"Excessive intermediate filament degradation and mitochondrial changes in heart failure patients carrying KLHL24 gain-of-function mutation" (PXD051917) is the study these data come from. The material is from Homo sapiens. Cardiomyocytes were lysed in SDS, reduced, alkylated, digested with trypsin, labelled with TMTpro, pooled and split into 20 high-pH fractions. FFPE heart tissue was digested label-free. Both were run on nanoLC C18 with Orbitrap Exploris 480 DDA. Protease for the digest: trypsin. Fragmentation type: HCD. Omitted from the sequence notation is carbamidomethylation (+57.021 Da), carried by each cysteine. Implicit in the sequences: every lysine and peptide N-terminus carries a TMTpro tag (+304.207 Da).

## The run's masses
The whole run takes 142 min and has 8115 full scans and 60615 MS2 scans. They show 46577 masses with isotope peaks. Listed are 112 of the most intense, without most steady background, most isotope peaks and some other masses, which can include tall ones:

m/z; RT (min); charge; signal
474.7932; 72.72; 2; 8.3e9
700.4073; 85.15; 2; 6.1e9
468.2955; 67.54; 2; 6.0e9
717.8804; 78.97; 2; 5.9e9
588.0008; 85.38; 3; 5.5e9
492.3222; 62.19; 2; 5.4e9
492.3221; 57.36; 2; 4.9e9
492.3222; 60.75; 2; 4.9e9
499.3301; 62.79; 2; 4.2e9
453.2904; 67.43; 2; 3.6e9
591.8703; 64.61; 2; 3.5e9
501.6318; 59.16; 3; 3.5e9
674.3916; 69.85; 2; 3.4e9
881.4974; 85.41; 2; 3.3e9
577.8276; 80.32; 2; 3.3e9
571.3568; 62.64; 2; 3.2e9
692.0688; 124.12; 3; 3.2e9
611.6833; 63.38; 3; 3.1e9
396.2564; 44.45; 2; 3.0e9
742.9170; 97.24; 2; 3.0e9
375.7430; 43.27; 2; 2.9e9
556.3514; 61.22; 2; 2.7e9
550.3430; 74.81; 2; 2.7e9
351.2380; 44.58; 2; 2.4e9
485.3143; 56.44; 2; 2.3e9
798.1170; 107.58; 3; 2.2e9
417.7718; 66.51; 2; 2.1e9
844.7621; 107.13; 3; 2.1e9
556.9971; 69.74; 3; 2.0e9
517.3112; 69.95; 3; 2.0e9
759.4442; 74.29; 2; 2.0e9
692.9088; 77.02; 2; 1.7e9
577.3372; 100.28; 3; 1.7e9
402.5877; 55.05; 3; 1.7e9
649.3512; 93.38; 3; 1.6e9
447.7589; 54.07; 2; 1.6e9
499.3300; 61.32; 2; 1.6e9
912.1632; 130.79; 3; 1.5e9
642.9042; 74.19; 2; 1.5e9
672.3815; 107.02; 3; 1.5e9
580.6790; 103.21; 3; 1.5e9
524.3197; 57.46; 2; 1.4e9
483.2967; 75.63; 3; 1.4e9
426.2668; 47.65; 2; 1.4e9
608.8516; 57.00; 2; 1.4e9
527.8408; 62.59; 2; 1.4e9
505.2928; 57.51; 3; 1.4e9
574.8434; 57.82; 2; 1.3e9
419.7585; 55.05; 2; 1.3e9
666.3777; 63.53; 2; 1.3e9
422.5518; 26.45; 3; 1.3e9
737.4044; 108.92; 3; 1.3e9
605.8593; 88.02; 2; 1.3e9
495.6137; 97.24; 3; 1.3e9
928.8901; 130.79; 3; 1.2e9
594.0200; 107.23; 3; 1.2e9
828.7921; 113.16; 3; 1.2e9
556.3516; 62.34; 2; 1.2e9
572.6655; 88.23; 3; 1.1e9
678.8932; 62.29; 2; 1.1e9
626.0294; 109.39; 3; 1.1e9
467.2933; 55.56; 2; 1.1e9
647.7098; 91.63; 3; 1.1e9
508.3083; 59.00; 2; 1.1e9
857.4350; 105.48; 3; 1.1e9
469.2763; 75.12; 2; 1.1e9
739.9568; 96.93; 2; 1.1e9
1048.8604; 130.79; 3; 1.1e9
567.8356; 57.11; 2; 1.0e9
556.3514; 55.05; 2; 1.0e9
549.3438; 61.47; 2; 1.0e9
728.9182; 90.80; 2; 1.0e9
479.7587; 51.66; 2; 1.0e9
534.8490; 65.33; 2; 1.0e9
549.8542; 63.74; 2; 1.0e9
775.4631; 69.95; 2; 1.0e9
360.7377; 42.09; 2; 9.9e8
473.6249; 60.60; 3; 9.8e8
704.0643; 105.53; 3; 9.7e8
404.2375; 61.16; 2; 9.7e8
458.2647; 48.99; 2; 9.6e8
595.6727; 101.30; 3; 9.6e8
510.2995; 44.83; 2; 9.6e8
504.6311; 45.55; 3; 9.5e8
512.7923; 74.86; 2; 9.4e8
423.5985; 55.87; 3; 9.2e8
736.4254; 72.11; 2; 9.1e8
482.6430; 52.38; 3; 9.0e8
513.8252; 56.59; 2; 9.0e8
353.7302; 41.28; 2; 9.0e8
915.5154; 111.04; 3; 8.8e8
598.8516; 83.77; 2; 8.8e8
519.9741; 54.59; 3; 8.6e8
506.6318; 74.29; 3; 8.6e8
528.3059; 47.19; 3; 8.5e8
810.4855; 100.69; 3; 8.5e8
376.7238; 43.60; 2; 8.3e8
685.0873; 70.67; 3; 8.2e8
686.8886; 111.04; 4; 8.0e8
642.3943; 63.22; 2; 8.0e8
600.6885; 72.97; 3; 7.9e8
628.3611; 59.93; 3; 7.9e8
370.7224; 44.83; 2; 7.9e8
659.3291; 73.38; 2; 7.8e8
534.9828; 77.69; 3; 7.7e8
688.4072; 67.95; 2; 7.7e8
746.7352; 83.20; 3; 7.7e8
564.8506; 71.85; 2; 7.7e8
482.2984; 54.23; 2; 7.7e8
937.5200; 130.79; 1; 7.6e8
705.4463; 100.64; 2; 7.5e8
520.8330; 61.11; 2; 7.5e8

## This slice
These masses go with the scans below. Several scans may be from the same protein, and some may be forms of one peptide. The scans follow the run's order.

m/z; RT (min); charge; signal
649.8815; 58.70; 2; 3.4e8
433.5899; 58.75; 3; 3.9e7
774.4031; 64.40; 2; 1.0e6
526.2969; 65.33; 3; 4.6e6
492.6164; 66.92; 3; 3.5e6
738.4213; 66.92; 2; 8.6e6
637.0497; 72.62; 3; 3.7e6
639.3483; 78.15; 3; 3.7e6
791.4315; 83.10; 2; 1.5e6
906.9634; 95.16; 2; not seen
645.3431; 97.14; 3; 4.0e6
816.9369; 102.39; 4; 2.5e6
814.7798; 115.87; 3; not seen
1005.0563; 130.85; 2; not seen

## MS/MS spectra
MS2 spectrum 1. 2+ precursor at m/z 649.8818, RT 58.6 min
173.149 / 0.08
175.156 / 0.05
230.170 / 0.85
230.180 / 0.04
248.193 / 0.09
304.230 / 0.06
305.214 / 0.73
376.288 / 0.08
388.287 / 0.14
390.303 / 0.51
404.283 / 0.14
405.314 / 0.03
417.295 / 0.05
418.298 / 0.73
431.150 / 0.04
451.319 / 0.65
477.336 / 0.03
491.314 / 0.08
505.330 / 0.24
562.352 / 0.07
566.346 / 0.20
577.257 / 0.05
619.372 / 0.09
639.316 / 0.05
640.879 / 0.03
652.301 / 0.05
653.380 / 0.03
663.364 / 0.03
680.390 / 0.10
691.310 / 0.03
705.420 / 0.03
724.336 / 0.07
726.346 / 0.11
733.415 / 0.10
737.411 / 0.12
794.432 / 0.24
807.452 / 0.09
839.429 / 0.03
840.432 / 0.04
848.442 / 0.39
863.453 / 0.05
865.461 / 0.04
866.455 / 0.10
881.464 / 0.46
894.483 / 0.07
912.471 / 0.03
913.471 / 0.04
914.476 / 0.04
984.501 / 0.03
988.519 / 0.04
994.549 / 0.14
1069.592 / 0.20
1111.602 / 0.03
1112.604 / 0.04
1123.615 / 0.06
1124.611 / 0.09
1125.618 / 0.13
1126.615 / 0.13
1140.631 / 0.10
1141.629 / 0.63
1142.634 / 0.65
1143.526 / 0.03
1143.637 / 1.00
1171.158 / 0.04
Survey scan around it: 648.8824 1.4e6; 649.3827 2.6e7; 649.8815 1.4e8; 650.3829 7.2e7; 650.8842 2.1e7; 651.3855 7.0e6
What each peak is: {"y1": 451.32, "y2": 566.35, "y3": 680.39, "y4": 737.41, "y5": 794.43, "y6": 881.46, "b1": 418.30, "b2": 505.33, "b3": 562.35, "b4": 619.37, "b5": 733.42, "b6": 848.44, "y3-NH3": 663.36, "y6-H2O": 863.45, "a1": 390.30, "a2": 477.34, "a5": 705.42, "prec-H2O 2+": 640.88, "intact tag": 305.21}
Top hit: ISGGNDK
Reliability: secure
From: Small ribosomal subunit protein eS6 (RPS6, P62753)

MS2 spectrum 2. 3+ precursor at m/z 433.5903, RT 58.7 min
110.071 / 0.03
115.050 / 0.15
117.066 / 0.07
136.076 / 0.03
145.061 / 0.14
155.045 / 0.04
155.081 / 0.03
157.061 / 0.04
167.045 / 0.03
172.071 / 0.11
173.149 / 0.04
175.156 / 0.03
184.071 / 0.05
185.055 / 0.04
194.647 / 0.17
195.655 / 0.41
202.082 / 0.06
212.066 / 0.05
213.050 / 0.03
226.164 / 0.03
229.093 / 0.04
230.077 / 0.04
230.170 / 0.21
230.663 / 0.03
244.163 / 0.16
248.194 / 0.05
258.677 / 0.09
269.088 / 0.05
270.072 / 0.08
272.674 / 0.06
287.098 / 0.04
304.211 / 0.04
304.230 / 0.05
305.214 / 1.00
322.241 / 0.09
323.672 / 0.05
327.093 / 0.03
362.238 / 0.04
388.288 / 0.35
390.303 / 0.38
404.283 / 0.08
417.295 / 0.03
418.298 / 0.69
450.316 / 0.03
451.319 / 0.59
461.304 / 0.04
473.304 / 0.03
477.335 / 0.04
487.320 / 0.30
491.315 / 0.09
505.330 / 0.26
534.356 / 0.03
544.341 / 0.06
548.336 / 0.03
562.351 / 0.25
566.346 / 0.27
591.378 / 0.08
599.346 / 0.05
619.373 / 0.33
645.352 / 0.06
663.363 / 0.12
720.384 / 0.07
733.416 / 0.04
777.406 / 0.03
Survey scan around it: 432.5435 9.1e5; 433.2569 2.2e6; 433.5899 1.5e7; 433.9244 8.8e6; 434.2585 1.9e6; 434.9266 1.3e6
The same neutral mass as scan 1, at another charge and at about the same time. Shared peaks include scan 1's b1, b2, b3, b4, b5, y1 and y2.
What each peak is: {"y1": 451.32, "y1 2+": 226.16, "y2": 566.35, "b1": 418.30, "b2": 505.33, "b3": 562.35, "b4": 619.37, "b5": 733.42, "y2-H2O": 548.34, "y3-NH3": 663.36, "y4-NH3": 720.38, "y5-NH3": 777.41, "b2-H2O": 487.32, "b3-H2O": 544.34, "a1": 390.30, "a2": 477.34, "a3": 534.36, "a4": 591.38, "internal-GG": 115.05, "internal-SG-CO": 117.07, "internal-SG": 145.06, "internal-GN": 172.07, "internal-SGG-H2O": 184.07, "internal-SGG": 202.08, "internal-GGN": 229.09, "internal-ND": 230.08, "internal-GND": 287.10, "intact tag": 305.21}
Top hit: ISGGNDK
Reliability: secure
From: Small ribosomal subunit protein eS6 (RPS6, P62753)

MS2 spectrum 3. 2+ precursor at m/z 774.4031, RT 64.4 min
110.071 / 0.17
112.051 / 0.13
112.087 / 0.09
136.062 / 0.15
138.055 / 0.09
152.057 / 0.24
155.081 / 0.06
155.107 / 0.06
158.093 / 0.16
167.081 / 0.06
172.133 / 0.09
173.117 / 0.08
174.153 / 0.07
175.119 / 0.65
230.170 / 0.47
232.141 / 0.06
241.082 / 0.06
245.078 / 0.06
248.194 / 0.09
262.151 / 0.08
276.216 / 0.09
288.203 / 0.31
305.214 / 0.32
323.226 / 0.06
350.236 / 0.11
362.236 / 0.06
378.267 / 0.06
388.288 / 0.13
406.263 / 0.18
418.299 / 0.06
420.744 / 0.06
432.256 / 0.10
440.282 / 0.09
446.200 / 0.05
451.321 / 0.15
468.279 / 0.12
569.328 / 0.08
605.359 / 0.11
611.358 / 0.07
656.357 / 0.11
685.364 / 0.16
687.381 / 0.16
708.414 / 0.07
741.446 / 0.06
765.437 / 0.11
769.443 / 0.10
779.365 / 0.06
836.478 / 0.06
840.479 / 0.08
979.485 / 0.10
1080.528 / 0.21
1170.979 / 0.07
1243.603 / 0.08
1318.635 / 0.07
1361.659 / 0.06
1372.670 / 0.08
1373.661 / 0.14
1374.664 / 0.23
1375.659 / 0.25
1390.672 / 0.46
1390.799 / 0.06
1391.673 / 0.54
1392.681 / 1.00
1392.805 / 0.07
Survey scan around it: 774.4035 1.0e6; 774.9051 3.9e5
What each peak is: {"y1": 175.12, "y2": 262.15, "y8": 779.37, "y10": 979.49, "y11": 1080.53, "b1": 468.28, "b2": 569.33, "b3": 656.36, "b4": 769.44, "b5": 840.48, "y1-NH3": 158.09, "y4-NH3": 446.20, "a1": 440.28, "a4": 741.45, "Imm-R-NH3": 112.09, "intact tag": 305.21}
Top hit: YTSLASSANSSR
Reliability: secure
From: Testis development-related protein (TDRP, Q86YL5)

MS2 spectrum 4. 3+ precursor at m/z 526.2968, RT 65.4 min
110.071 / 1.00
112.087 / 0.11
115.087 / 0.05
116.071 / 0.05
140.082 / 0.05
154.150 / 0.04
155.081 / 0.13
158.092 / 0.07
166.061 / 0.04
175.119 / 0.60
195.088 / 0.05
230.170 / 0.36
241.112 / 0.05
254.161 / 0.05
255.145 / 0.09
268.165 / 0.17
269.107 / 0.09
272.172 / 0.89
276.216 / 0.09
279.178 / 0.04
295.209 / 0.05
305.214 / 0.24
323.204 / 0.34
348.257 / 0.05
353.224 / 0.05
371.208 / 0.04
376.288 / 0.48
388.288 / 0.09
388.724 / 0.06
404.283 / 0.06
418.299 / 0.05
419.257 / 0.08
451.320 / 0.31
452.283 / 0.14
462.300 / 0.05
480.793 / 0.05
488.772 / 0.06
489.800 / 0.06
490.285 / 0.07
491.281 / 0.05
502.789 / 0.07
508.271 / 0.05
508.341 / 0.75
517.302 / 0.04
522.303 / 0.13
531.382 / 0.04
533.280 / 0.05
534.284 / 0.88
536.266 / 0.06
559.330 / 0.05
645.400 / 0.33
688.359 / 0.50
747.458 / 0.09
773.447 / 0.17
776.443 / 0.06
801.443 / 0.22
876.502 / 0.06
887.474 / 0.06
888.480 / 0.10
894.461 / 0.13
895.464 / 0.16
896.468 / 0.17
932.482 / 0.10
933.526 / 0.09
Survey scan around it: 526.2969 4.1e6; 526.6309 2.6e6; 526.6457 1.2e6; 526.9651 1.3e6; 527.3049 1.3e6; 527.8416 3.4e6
What each peak is: {"y1": 451.32, "y2": 508.34, "y3": 645.40, "y3 2+": 323.20, "y4": 776.44, "y4 2+": 388.72, "y7 2+": 522.30, "b2": 419.26, "b3": 534.28, "b5": 688.36, "b6": 801.44, "b7": 932.48, "a6": 773.45, "internal-PG": 155.08, "internal-HG": 195.09, "internal-MH-CO": 241.11, "internal-PGL": 268.17, "internal-MH": 269.11, "internal-PGLMH": 536.27, "Imm-H": 110.07, "intact tag": 305.21}
Top hit: GGDPGLMHGK
Reliability: secure
From: Retinol dehydrogenase 14 (RDH14, Q9HBH5)

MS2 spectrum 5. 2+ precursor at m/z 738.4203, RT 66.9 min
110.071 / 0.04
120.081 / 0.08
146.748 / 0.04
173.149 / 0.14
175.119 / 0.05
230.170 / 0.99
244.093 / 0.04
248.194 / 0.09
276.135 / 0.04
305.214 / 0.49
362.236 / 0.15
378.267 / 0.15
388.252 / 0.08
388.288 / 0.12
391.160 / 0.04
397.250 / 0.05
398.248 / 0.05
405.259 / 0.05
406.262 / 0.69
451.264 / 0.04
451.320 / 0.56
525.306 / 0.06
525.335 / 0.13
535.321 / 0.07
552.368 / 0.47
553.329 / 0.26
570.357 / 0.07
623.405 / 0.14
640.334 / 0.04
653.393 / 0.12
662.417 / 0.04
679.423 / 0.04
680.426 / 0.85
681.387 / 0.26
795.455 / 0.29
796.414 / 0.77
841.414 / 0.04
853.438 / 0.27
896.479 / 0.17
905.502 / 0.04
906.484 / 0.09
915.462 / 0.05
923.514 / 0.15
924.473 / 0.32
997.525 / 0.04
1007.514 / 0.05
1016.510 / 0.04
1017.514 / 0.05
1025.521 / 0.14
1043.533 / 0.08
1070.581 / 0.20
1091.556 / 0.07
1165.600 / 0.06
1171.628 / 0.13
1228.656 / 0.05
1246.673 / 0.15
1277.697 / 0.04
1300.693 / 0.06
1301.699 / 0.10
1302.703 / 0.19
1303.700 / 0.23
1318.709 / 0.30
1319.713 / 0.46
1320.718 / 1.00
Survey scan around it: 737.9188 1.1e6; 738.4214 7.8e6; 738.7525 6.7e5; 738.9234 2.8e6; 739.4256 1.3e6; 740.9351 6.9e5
What each peak is: {"y1": 451.32, "y2": 552.37, "y3": 623.41, "y4": 680.43, "y5": 795.46, "y6": 923.51, "y7": 1070.58, "b1": 406.26, "b2": 553.33, "b3": 681.39, "b4": 796.41, "b5": 853.44, "b6": 924.47, "b7": 1025.52, "y4-H2O": 662.42, "y6-H2O": 905.50, "y6-NH3": 906.48, "b2-H2O": 535.32, "b7-H2O": 1007.51, "a1": 378.27, "a2": 525.34, "a3": 653.39, "a6": 896.48, "a7": 997.53, "internal-QD": 244.09, "internal-FQ": 276.14, "internal-FQD": 391.16, "Imm-F": 120.08, "intact tag": 305.21}
Top hit: TFQDGATK
Reliability: secure
From: CLIP-associating protein 1 (CLASP1, Q7Z460) (or a close relative)

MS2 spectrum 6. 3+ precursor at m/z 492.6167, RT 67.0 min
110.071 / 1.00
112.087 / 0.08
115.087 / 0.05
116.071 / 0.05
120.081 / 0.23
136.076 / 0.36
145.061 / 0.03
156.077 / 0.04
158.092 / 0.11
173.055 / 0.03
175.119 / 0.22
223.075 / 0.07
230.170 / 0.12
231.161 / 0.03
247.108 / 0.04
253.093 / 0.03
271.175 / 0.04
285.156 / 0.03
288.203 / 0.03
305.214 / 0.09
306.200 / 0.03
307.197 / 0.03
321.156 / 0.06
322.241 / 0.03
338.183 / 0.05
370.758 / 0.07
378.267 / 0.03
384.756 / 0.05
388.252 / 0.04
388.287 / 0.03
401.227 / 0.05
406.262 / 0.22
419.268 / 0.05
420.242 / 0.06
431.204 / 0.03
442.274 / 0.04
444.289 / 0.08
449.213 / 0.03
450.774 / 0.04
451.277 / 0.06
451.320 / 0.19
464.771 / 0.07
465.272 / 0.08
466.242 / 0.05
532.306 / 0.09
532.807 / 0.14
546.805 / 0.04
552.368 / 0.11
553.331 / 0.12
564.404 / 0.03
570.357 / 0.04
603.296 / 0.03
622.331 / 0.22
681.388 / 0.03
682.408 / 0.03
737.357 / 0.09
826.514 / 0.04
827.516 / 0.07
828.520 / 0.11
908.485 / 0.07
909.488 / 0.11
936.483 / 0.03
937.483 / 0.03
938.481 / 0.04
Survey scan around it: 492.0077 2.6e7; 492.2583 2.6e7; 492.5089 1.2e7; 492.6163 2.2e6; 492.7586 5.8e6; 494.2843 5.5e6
The same neutral mass as scan 5, at another charge and at about the same time. The peaks in common include scan 5's b1, b2, b3, y1 and y2.
What each peak is: {"y1": 451.32, "y2": 552.37, "b1": 406.26, "b2": 553.33, "b3": 681.39, "a1": 378.27, "Imm-F": 120.08, "intact tag": 305.21}
Top hit: TFQDGATK
Reliability: secure
From: CLIP-associating protein 1 (CLASP1, Q7Z460) (or a close relative)

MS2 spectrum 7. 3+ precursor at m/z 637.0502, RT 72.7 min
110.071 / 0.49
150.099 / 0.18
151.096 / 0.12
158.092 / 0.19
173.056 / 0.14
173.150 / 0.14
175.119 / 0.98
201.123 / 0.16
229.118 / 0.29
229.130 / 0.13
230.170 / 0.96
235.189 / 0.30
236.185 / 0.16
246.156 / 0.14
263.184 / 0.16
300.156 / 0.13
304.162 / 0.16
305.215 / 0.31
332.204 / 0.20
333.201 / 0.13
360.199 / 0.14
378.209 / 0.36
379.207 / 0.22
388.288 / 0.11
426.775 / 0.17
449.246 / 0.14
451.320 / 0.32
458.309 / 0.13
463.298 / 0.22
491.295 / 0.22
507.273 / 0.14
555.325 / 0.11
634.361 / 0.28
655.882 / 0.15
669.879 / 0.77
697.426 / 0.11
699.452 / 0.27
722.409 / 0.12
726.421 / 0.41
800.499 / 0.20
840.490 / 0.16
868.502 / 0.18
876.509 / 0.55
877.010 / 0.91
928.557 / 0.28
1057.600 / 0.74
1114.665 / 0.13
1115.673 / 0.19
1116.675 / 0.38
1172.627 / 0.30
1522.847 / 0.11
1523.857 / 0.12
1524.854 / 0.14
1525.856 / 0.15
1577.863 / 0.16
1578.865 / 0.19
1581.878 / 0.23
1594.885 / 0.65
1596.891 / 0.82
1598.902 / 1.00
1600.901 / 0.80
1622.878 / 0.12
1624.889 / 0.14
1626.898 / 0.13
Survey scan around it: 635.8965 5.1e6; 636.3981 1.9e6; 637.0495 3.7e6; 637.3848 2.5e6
What each peak is: {"y1": 175.12, "y2": 246.16, "y4": 458.31, "y7": 699.45, "y8": 800.50, "y9": 928.56, "y10": 1057.60, "y11": 1172.63, "b2 2+": 426.78, "b3 2+": 491.30, "b4 2+": 555.33, "b6 2+": 634.36, "b7 2+": 669.88, "b8 2+": 726.42, "y1-NH3": 158.09, "y2-NH3": 229.13, "intact tag": 305.22}
Top hit: KDEQTGAIIVAR
Reliability: secure
From: MAGUK p55 subfamily member 7 (MPP7, Q5T2T1)

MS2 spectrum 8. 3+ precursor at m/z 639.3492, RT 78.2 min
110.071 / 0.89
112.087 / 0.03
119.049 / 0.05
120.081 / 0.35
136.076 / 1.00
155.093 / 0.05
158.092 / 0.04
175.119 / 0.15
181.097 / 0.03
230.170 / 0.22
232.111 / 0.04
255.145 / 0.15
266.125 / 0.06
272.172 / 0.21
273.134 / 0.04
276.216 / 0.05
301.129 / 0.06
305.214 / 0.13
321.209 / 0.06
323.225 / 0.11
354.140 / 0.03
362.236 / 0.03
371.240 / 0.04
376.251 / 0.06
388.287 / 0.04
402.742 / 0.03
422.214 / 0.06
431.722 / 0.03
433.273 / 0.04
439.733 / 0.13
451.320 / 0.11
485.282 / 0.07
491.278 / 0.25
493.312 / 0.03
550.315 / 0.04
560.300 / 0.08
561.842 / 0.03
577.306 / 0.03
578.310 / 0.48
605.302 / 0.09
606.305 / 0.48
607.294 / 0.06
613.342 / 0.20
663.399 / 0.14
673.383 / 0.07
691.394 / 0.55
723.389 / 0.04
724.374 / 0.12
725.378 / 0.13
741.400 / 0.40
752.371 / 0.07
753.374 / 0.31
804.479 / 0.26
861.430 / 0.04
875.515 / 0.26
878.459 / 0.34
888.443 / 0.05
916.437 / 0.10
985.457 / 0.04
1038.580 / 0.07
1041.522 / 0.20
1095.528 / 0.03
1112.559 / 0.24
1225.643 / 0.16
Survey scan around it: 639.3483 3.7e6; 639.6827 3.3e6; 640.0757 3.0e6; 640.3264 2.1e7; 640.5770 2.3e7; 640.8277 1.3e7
What each peak is: {"y1": 175.12, "y2": 272.17, "y3": 371.24, "y4": 485.28, "y5": 613.34, "y6": 741.40, "y7": 878.46, "y7 2+": 439.73, "y8": 1041.52, "y9": 1112.56, "y10": 1225.64, "b1": 376.25, "b2": 491.28, "b3": 578.31, "b4": 691.39, "b5": 804.48, "b6": 875.52, "b7": 1038.58, "y1-NH3": 158.09, "y2-NH3": 255.15, "y6-NH3": 724.37, "y7-NH3": 861.43, "y9-NH3": 1095.53, "b3-H2O": 560.30, "b4-H2O": 673.38, "a3": 550.32, "a4": 663.40, "internal-HQ": 266.13, "internal-YH-CO": 273.13, "internal-YH": 301.13, "Imm-H": 110.07, "Imm-R-NH3": 112.09, "Imm-Y": 136.08, "intact tag": 305.21}
Top hit: ADSILAYHQQNVPR
Reliability: secure
From: B-cell CLL/lymphoma 9-like protein (BCL9L, Q86UU0)

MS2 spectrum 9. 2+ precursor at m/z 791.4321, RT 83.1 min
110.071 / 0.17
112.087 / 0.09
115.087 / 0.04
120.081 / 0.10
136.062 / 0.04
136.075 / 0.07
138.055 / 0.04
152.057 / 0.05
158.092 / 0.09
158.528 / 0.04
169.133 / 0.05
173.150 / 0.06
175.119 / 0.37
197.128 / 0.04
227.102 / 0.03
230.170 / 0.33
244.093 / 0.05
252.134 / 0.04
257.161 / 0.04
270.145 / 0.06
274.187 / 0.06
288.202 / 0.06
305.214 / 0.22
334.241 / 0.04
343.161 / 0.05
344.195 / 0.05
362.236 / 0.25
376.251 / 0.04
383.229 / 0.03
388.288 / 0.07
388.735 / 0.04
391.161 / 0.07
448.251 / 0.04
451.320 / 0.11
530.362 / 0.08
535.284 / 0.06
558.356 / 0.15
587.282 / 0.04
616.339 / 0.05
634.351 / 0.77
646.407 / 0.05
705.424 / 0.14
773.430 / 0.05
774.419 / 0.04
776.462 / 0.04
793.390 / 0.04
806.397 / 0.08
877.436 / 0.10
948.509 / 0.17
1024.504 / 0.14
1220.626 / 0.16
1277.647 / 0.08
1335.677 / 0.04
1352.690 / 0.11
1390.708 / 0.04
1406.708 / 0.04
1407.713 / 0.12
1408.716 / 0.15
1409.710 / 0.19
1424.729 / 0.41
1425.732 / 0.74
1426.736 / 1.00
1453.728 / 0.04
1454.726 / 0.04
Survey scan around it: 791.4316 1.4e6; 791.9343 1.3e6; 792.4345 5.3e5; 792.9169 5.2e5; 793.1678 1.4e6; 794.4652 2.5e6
What each peak is: {"y1": 175.12, "y2": 274.19, "y4": 448.25, "y5": 535.28, "y6": 634.35, "y8": 806.40, "y9": 877.44, "y10": 1024.50, "y12": 1220.63, "b1": 362.24, "b3": 558.36, "b4": 705.42, "b5": 776.46, "b7": 948.51, "y1-NH3": 158.09, "y2-NH3": 257.16, "y3-NH3": 344.20, "y6-H2O": 616.34, "a1": 334.24, "a3": 530.36, "internal-AGD": 244.09, "internal-AGDV": 343.16, "internal-FAGD": 391.16, "internal-PVFAGD": 587.28, "Imm-R-NH3": 112.09, "Imm-F": 120.08, "intact tag": 305.21}
Top hit: GPVFAGDVSSSVR
Reliability: secure
From: Adhesion G protein-coupled receptor L2 (ADGRL2, O95490)

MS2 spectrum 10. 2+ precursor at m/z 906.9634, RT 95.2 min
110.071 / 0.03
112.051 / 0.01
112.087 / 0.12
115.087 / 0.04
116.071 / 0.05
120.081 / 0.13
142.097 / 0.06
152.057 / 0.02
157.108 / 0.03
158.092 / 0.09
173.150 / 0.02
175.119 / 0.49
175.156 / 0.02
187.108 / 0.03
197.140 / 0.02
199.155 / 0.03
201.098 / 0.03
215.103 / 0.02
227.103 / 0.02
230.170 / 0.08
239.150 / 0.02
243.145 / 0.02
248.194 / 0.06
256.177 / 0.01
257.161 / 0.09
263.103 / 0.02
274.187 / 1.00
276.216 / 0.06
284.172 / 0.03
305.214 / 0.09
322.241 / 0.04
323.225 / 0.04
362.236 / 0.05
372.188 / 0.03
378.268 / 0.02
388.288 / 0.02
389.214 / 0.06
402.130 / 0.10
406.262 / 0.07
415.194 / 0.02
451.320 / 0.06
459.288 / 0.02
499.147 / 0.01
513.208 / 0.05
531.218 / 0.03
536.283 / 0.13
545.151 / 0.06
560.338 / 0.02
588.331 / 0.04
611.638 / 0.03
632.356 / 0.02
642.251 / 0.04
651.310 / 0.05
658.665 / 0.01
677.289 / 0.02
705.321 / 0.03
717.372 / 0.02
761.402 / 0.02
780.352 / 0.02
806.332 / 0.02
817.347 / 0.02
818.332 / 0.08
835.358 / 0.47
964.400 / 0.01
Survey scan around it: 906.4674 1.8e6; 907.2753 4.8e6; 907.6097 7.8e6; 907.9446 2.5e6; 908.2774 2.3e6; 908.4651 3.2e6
What each peak is: no assignments
Top hit: not identified

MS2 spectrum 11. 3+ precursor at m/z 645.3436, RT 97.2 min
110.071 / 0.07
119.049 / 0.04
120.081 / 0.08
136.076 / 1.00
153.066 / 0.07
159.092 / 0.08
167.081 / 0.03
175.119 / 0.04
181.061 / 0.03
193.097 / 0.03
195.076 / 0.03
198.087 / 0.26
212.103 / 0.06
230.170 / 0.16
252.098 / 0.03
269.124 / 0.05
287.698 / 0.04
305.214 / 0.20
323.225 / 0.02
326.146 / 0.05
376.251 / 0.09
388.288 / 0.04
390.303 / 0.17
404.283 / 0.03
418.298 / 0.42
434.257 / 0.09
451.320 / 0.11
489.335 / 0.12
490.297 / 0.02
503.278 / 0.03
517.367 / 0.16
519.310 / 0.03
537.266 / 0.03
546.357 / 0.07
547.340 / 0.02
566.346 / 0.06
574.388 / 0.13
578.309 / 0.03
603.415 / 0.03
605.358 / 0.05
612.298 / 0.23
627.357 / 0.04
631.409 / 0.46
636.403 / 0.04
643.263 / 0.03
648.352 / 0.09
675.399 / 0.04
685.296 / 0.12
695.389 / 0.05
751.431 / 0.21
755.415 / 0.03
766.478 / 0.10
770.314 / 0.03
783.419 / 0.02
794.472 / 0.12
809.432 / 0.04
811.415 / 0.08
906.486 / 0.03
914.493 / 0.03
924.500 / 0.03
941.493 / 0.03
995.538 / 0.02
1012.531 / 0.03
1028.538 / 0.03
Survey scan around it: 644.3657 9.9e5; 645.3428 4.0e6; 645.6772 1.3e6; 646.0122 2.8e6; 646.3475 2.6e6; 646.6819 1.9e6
What each peak is: {"y1": 451.32, "y2": 566.35, "y3": 695.39, "y4": 809.43, "y5": 906.49, "b1": 376.25, "b2": 489.34, "b3": 636.40, "b4": 751.43, "b5": 914.49, "b6": 1028.54, "internal-NPN": 326.15, "Imm-F": 120.08, "Imm-Y": 136.08, "intact tag": 305.21}
Top hit: ALFDYNPNEDK
Reliability: secure
From: MAGUK p55 subfamily member 7 (MPP7, Q5T2T1)

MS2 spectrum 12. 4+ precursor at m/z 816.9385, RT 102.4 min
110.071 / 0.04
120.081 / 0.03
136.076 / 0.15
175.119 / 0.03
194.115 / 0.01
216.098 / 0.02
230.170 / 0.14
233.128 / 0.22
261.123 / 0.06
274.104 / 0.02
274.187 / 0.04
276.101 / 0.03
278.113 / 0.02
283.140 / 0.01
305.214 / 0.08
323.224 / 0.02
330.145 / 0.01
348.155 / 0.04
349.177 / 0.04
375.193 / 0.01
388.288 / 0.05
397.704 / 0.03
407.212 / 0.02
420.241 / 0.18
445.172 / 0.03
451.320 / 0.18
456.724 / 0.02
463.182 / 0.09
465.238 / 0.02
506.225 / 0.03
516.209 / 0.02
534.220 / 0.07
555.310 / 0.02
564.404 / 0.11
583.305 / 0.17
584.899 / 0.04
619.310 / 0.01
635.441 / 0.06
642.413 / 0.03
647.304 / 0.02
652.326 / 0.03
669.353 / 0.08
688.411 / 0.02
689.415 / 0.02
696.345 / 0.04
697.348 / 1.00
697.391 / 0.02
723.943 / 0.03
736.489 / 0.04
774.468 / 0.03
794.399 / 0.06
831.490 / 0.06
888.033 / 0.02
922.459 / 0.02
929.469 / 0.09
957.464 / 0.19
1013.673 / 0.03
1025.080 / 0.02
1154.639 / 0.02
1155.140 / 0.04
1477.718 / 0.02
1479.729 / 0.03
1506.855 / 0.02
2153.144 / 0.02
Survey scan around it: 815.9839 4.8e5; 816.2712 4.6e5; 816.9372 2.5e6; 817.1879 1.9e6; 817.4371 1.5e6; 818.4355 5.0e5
What each peak is: {"y1": 451.32, "y2": 564.40, "y3": 635.44, "y4": 736.49, "y5 2+": 584.90, "y6 2+": 642.41, "y7 2+": 723.94, "y8 2+": 774.47, "y9 2+": 831.49, "y10 2+": 888.03, "y15 2+": 1154.64, "b1": 420.24, "b2": 583.31, "b3": 697.35, "b4": 794.40, "b5": 957.46, "a2": 555.31, "a3": 669.35, "a5": 929.47, "internal-NT": 216.10, "internal-PY-CO": 233.13, "internal-PY": 261.12, "internal-SDA": 274.10, "internal-YN": 278.11, "internal-PYS-H2O": 330.15, "internal-PYS": 348.16, "internal-PYSD": 463.18, "internal-PYSDA": 534.22, "internal-PYSDAI": 647.30, "Imm-Y": 136.08, "intact tag": 305.21, "y15 2+ isotope": 1155.14}
Top hit: DYNPYPYSDAINTYDKTALK
Reliability: secure
From: CLIP-associating protein 1 (CLASP1, Q7Z460)

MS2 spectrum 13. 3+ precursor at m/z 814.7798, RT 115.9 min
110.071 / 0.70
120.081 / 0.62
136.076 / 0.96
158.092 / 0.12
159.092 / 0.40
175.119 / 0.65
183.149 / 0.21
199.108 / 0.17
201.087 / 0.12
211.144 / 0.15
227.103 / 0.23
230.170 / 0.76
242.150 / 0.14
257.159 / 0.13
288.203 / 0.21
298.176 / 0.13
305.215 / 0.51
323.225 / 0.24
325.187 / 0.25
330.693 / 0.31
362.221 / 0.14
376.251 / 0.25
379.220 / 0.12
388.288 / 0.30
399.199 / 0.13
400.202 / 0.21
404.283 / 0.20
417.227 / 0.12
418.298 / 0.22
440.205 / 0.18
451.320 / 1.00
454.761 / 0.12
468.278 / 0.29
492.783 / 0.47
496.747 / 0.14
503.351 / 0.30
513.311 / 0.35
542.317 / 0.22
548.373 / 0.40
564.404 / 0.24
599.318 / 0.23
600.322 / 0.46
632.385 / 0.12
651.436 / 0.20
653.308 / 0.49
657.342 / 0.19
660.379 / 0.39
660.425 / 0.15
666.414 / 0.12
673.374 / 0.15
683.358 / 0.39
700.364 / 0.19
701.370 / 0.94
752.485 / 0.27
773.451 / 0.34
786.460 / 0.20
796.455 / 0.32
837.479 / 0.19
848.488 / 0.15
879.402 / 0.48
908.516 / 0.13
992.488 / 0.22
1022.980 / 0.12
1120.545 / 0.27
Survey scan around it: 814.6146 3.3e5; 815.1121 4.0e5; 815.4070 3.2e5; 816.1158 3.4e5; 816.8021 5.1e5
What each peak is: {"y1": 451.32, "y2": 564.40, "y3": 651.44, "y4": 752.49, "b3": 653.31, "b5": 879.40, "b6": 992.49, "b7": 1120.55, "intact tag": 305.22}
Top hit: MGCPELQIGEASITSLK
Reliability: secure
From: Transmembrane protein 209 (TMEM209, Q96SK2)

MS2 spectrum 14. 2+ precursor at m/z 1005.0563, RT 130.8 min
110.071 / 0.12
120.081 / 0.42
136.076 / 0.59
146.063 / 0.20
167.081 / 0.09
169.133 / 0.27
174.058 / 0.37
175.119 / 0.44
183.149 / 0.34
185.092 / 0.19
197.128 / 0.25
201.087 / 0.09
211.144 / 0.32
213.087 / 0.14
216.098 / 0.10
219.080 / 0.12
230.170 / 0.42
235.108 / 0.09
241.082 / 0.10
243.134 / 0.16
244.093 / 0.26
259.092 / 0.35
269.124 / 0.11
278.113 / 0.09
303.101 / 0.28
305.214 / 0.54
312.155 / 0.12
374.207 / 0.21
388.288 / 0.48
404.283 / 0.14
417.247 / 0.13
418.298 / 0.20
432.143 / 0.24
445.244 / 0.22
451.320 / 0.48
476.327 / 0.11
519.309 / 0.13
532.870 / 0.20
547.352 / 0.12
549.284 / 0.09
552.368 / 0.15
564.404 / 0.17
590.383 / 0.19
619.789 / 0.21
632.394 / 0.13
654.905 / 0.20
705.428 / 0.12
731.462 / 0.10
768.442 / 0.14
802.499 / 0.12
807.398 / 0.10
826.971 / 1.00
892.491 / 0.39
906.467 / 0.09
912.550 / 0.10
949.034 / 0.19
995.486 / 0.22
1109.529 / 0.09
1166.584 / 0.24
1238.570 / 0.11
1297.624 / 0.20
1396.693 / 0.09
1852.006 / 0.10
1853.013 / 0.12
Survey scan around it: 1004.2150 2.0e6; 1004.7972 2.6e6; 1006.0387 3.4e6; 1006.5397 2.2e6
What each peak is: no assignments
Top hit: none found

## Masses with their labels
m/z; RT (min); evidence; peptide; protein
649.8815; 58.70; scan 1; ISGGNDK; RPS6
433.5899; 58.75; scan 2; ISGGNDK; RPS6
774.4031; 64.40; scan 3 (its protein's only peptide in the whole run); YTSLASSANSSR; TDRP (rests on one peptide)
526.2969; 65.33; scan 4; GGDPGLMHGK; RDH14
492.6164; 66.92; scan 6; TFQDGATK; CLASP1 (or a close relative)
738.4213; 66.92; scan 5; TFQDGATK; CLASP1 (or a close relative)
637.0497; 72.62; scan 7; KDEQTGAIIVAR; MPP7
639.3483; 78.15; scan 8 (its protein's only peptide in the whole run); ADSILAYHQQNVPR; BCL9L (rests on one peptide)
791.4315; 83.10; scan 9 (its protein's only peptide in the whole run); GPVFAGDVSSSVR; ADGRL2 (rests on one peptide)
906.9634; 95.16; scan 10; unlabelled; -
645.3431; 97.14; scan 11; ALFDYNPNEDK; MPP7
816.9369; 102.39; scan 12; DYNPYPYSDAINTYDKTALK; CLASP1
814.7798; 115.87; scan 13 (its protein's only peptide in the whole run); MGCPELQIGEASITSLK; TMEM209 (rests on one peptide)
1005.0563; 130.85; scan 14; unlabelled; -

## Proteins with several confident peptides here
- Scans 5, 6 and 12: 2 peptides of CLIP-associating protein 1 (CLASP1, Q7Z460). These scans cover residues 1068-1075 and 1263-1282 of its 1538 residues. 1 of the peptides could also come from a close relative.
- Scans 7 and 11: 2 peptides of MAGUK p55 subfamily member 7 (MPP7, Q5T2T1). These scans cover residues 155-166 and 235-245 of its 576 residues.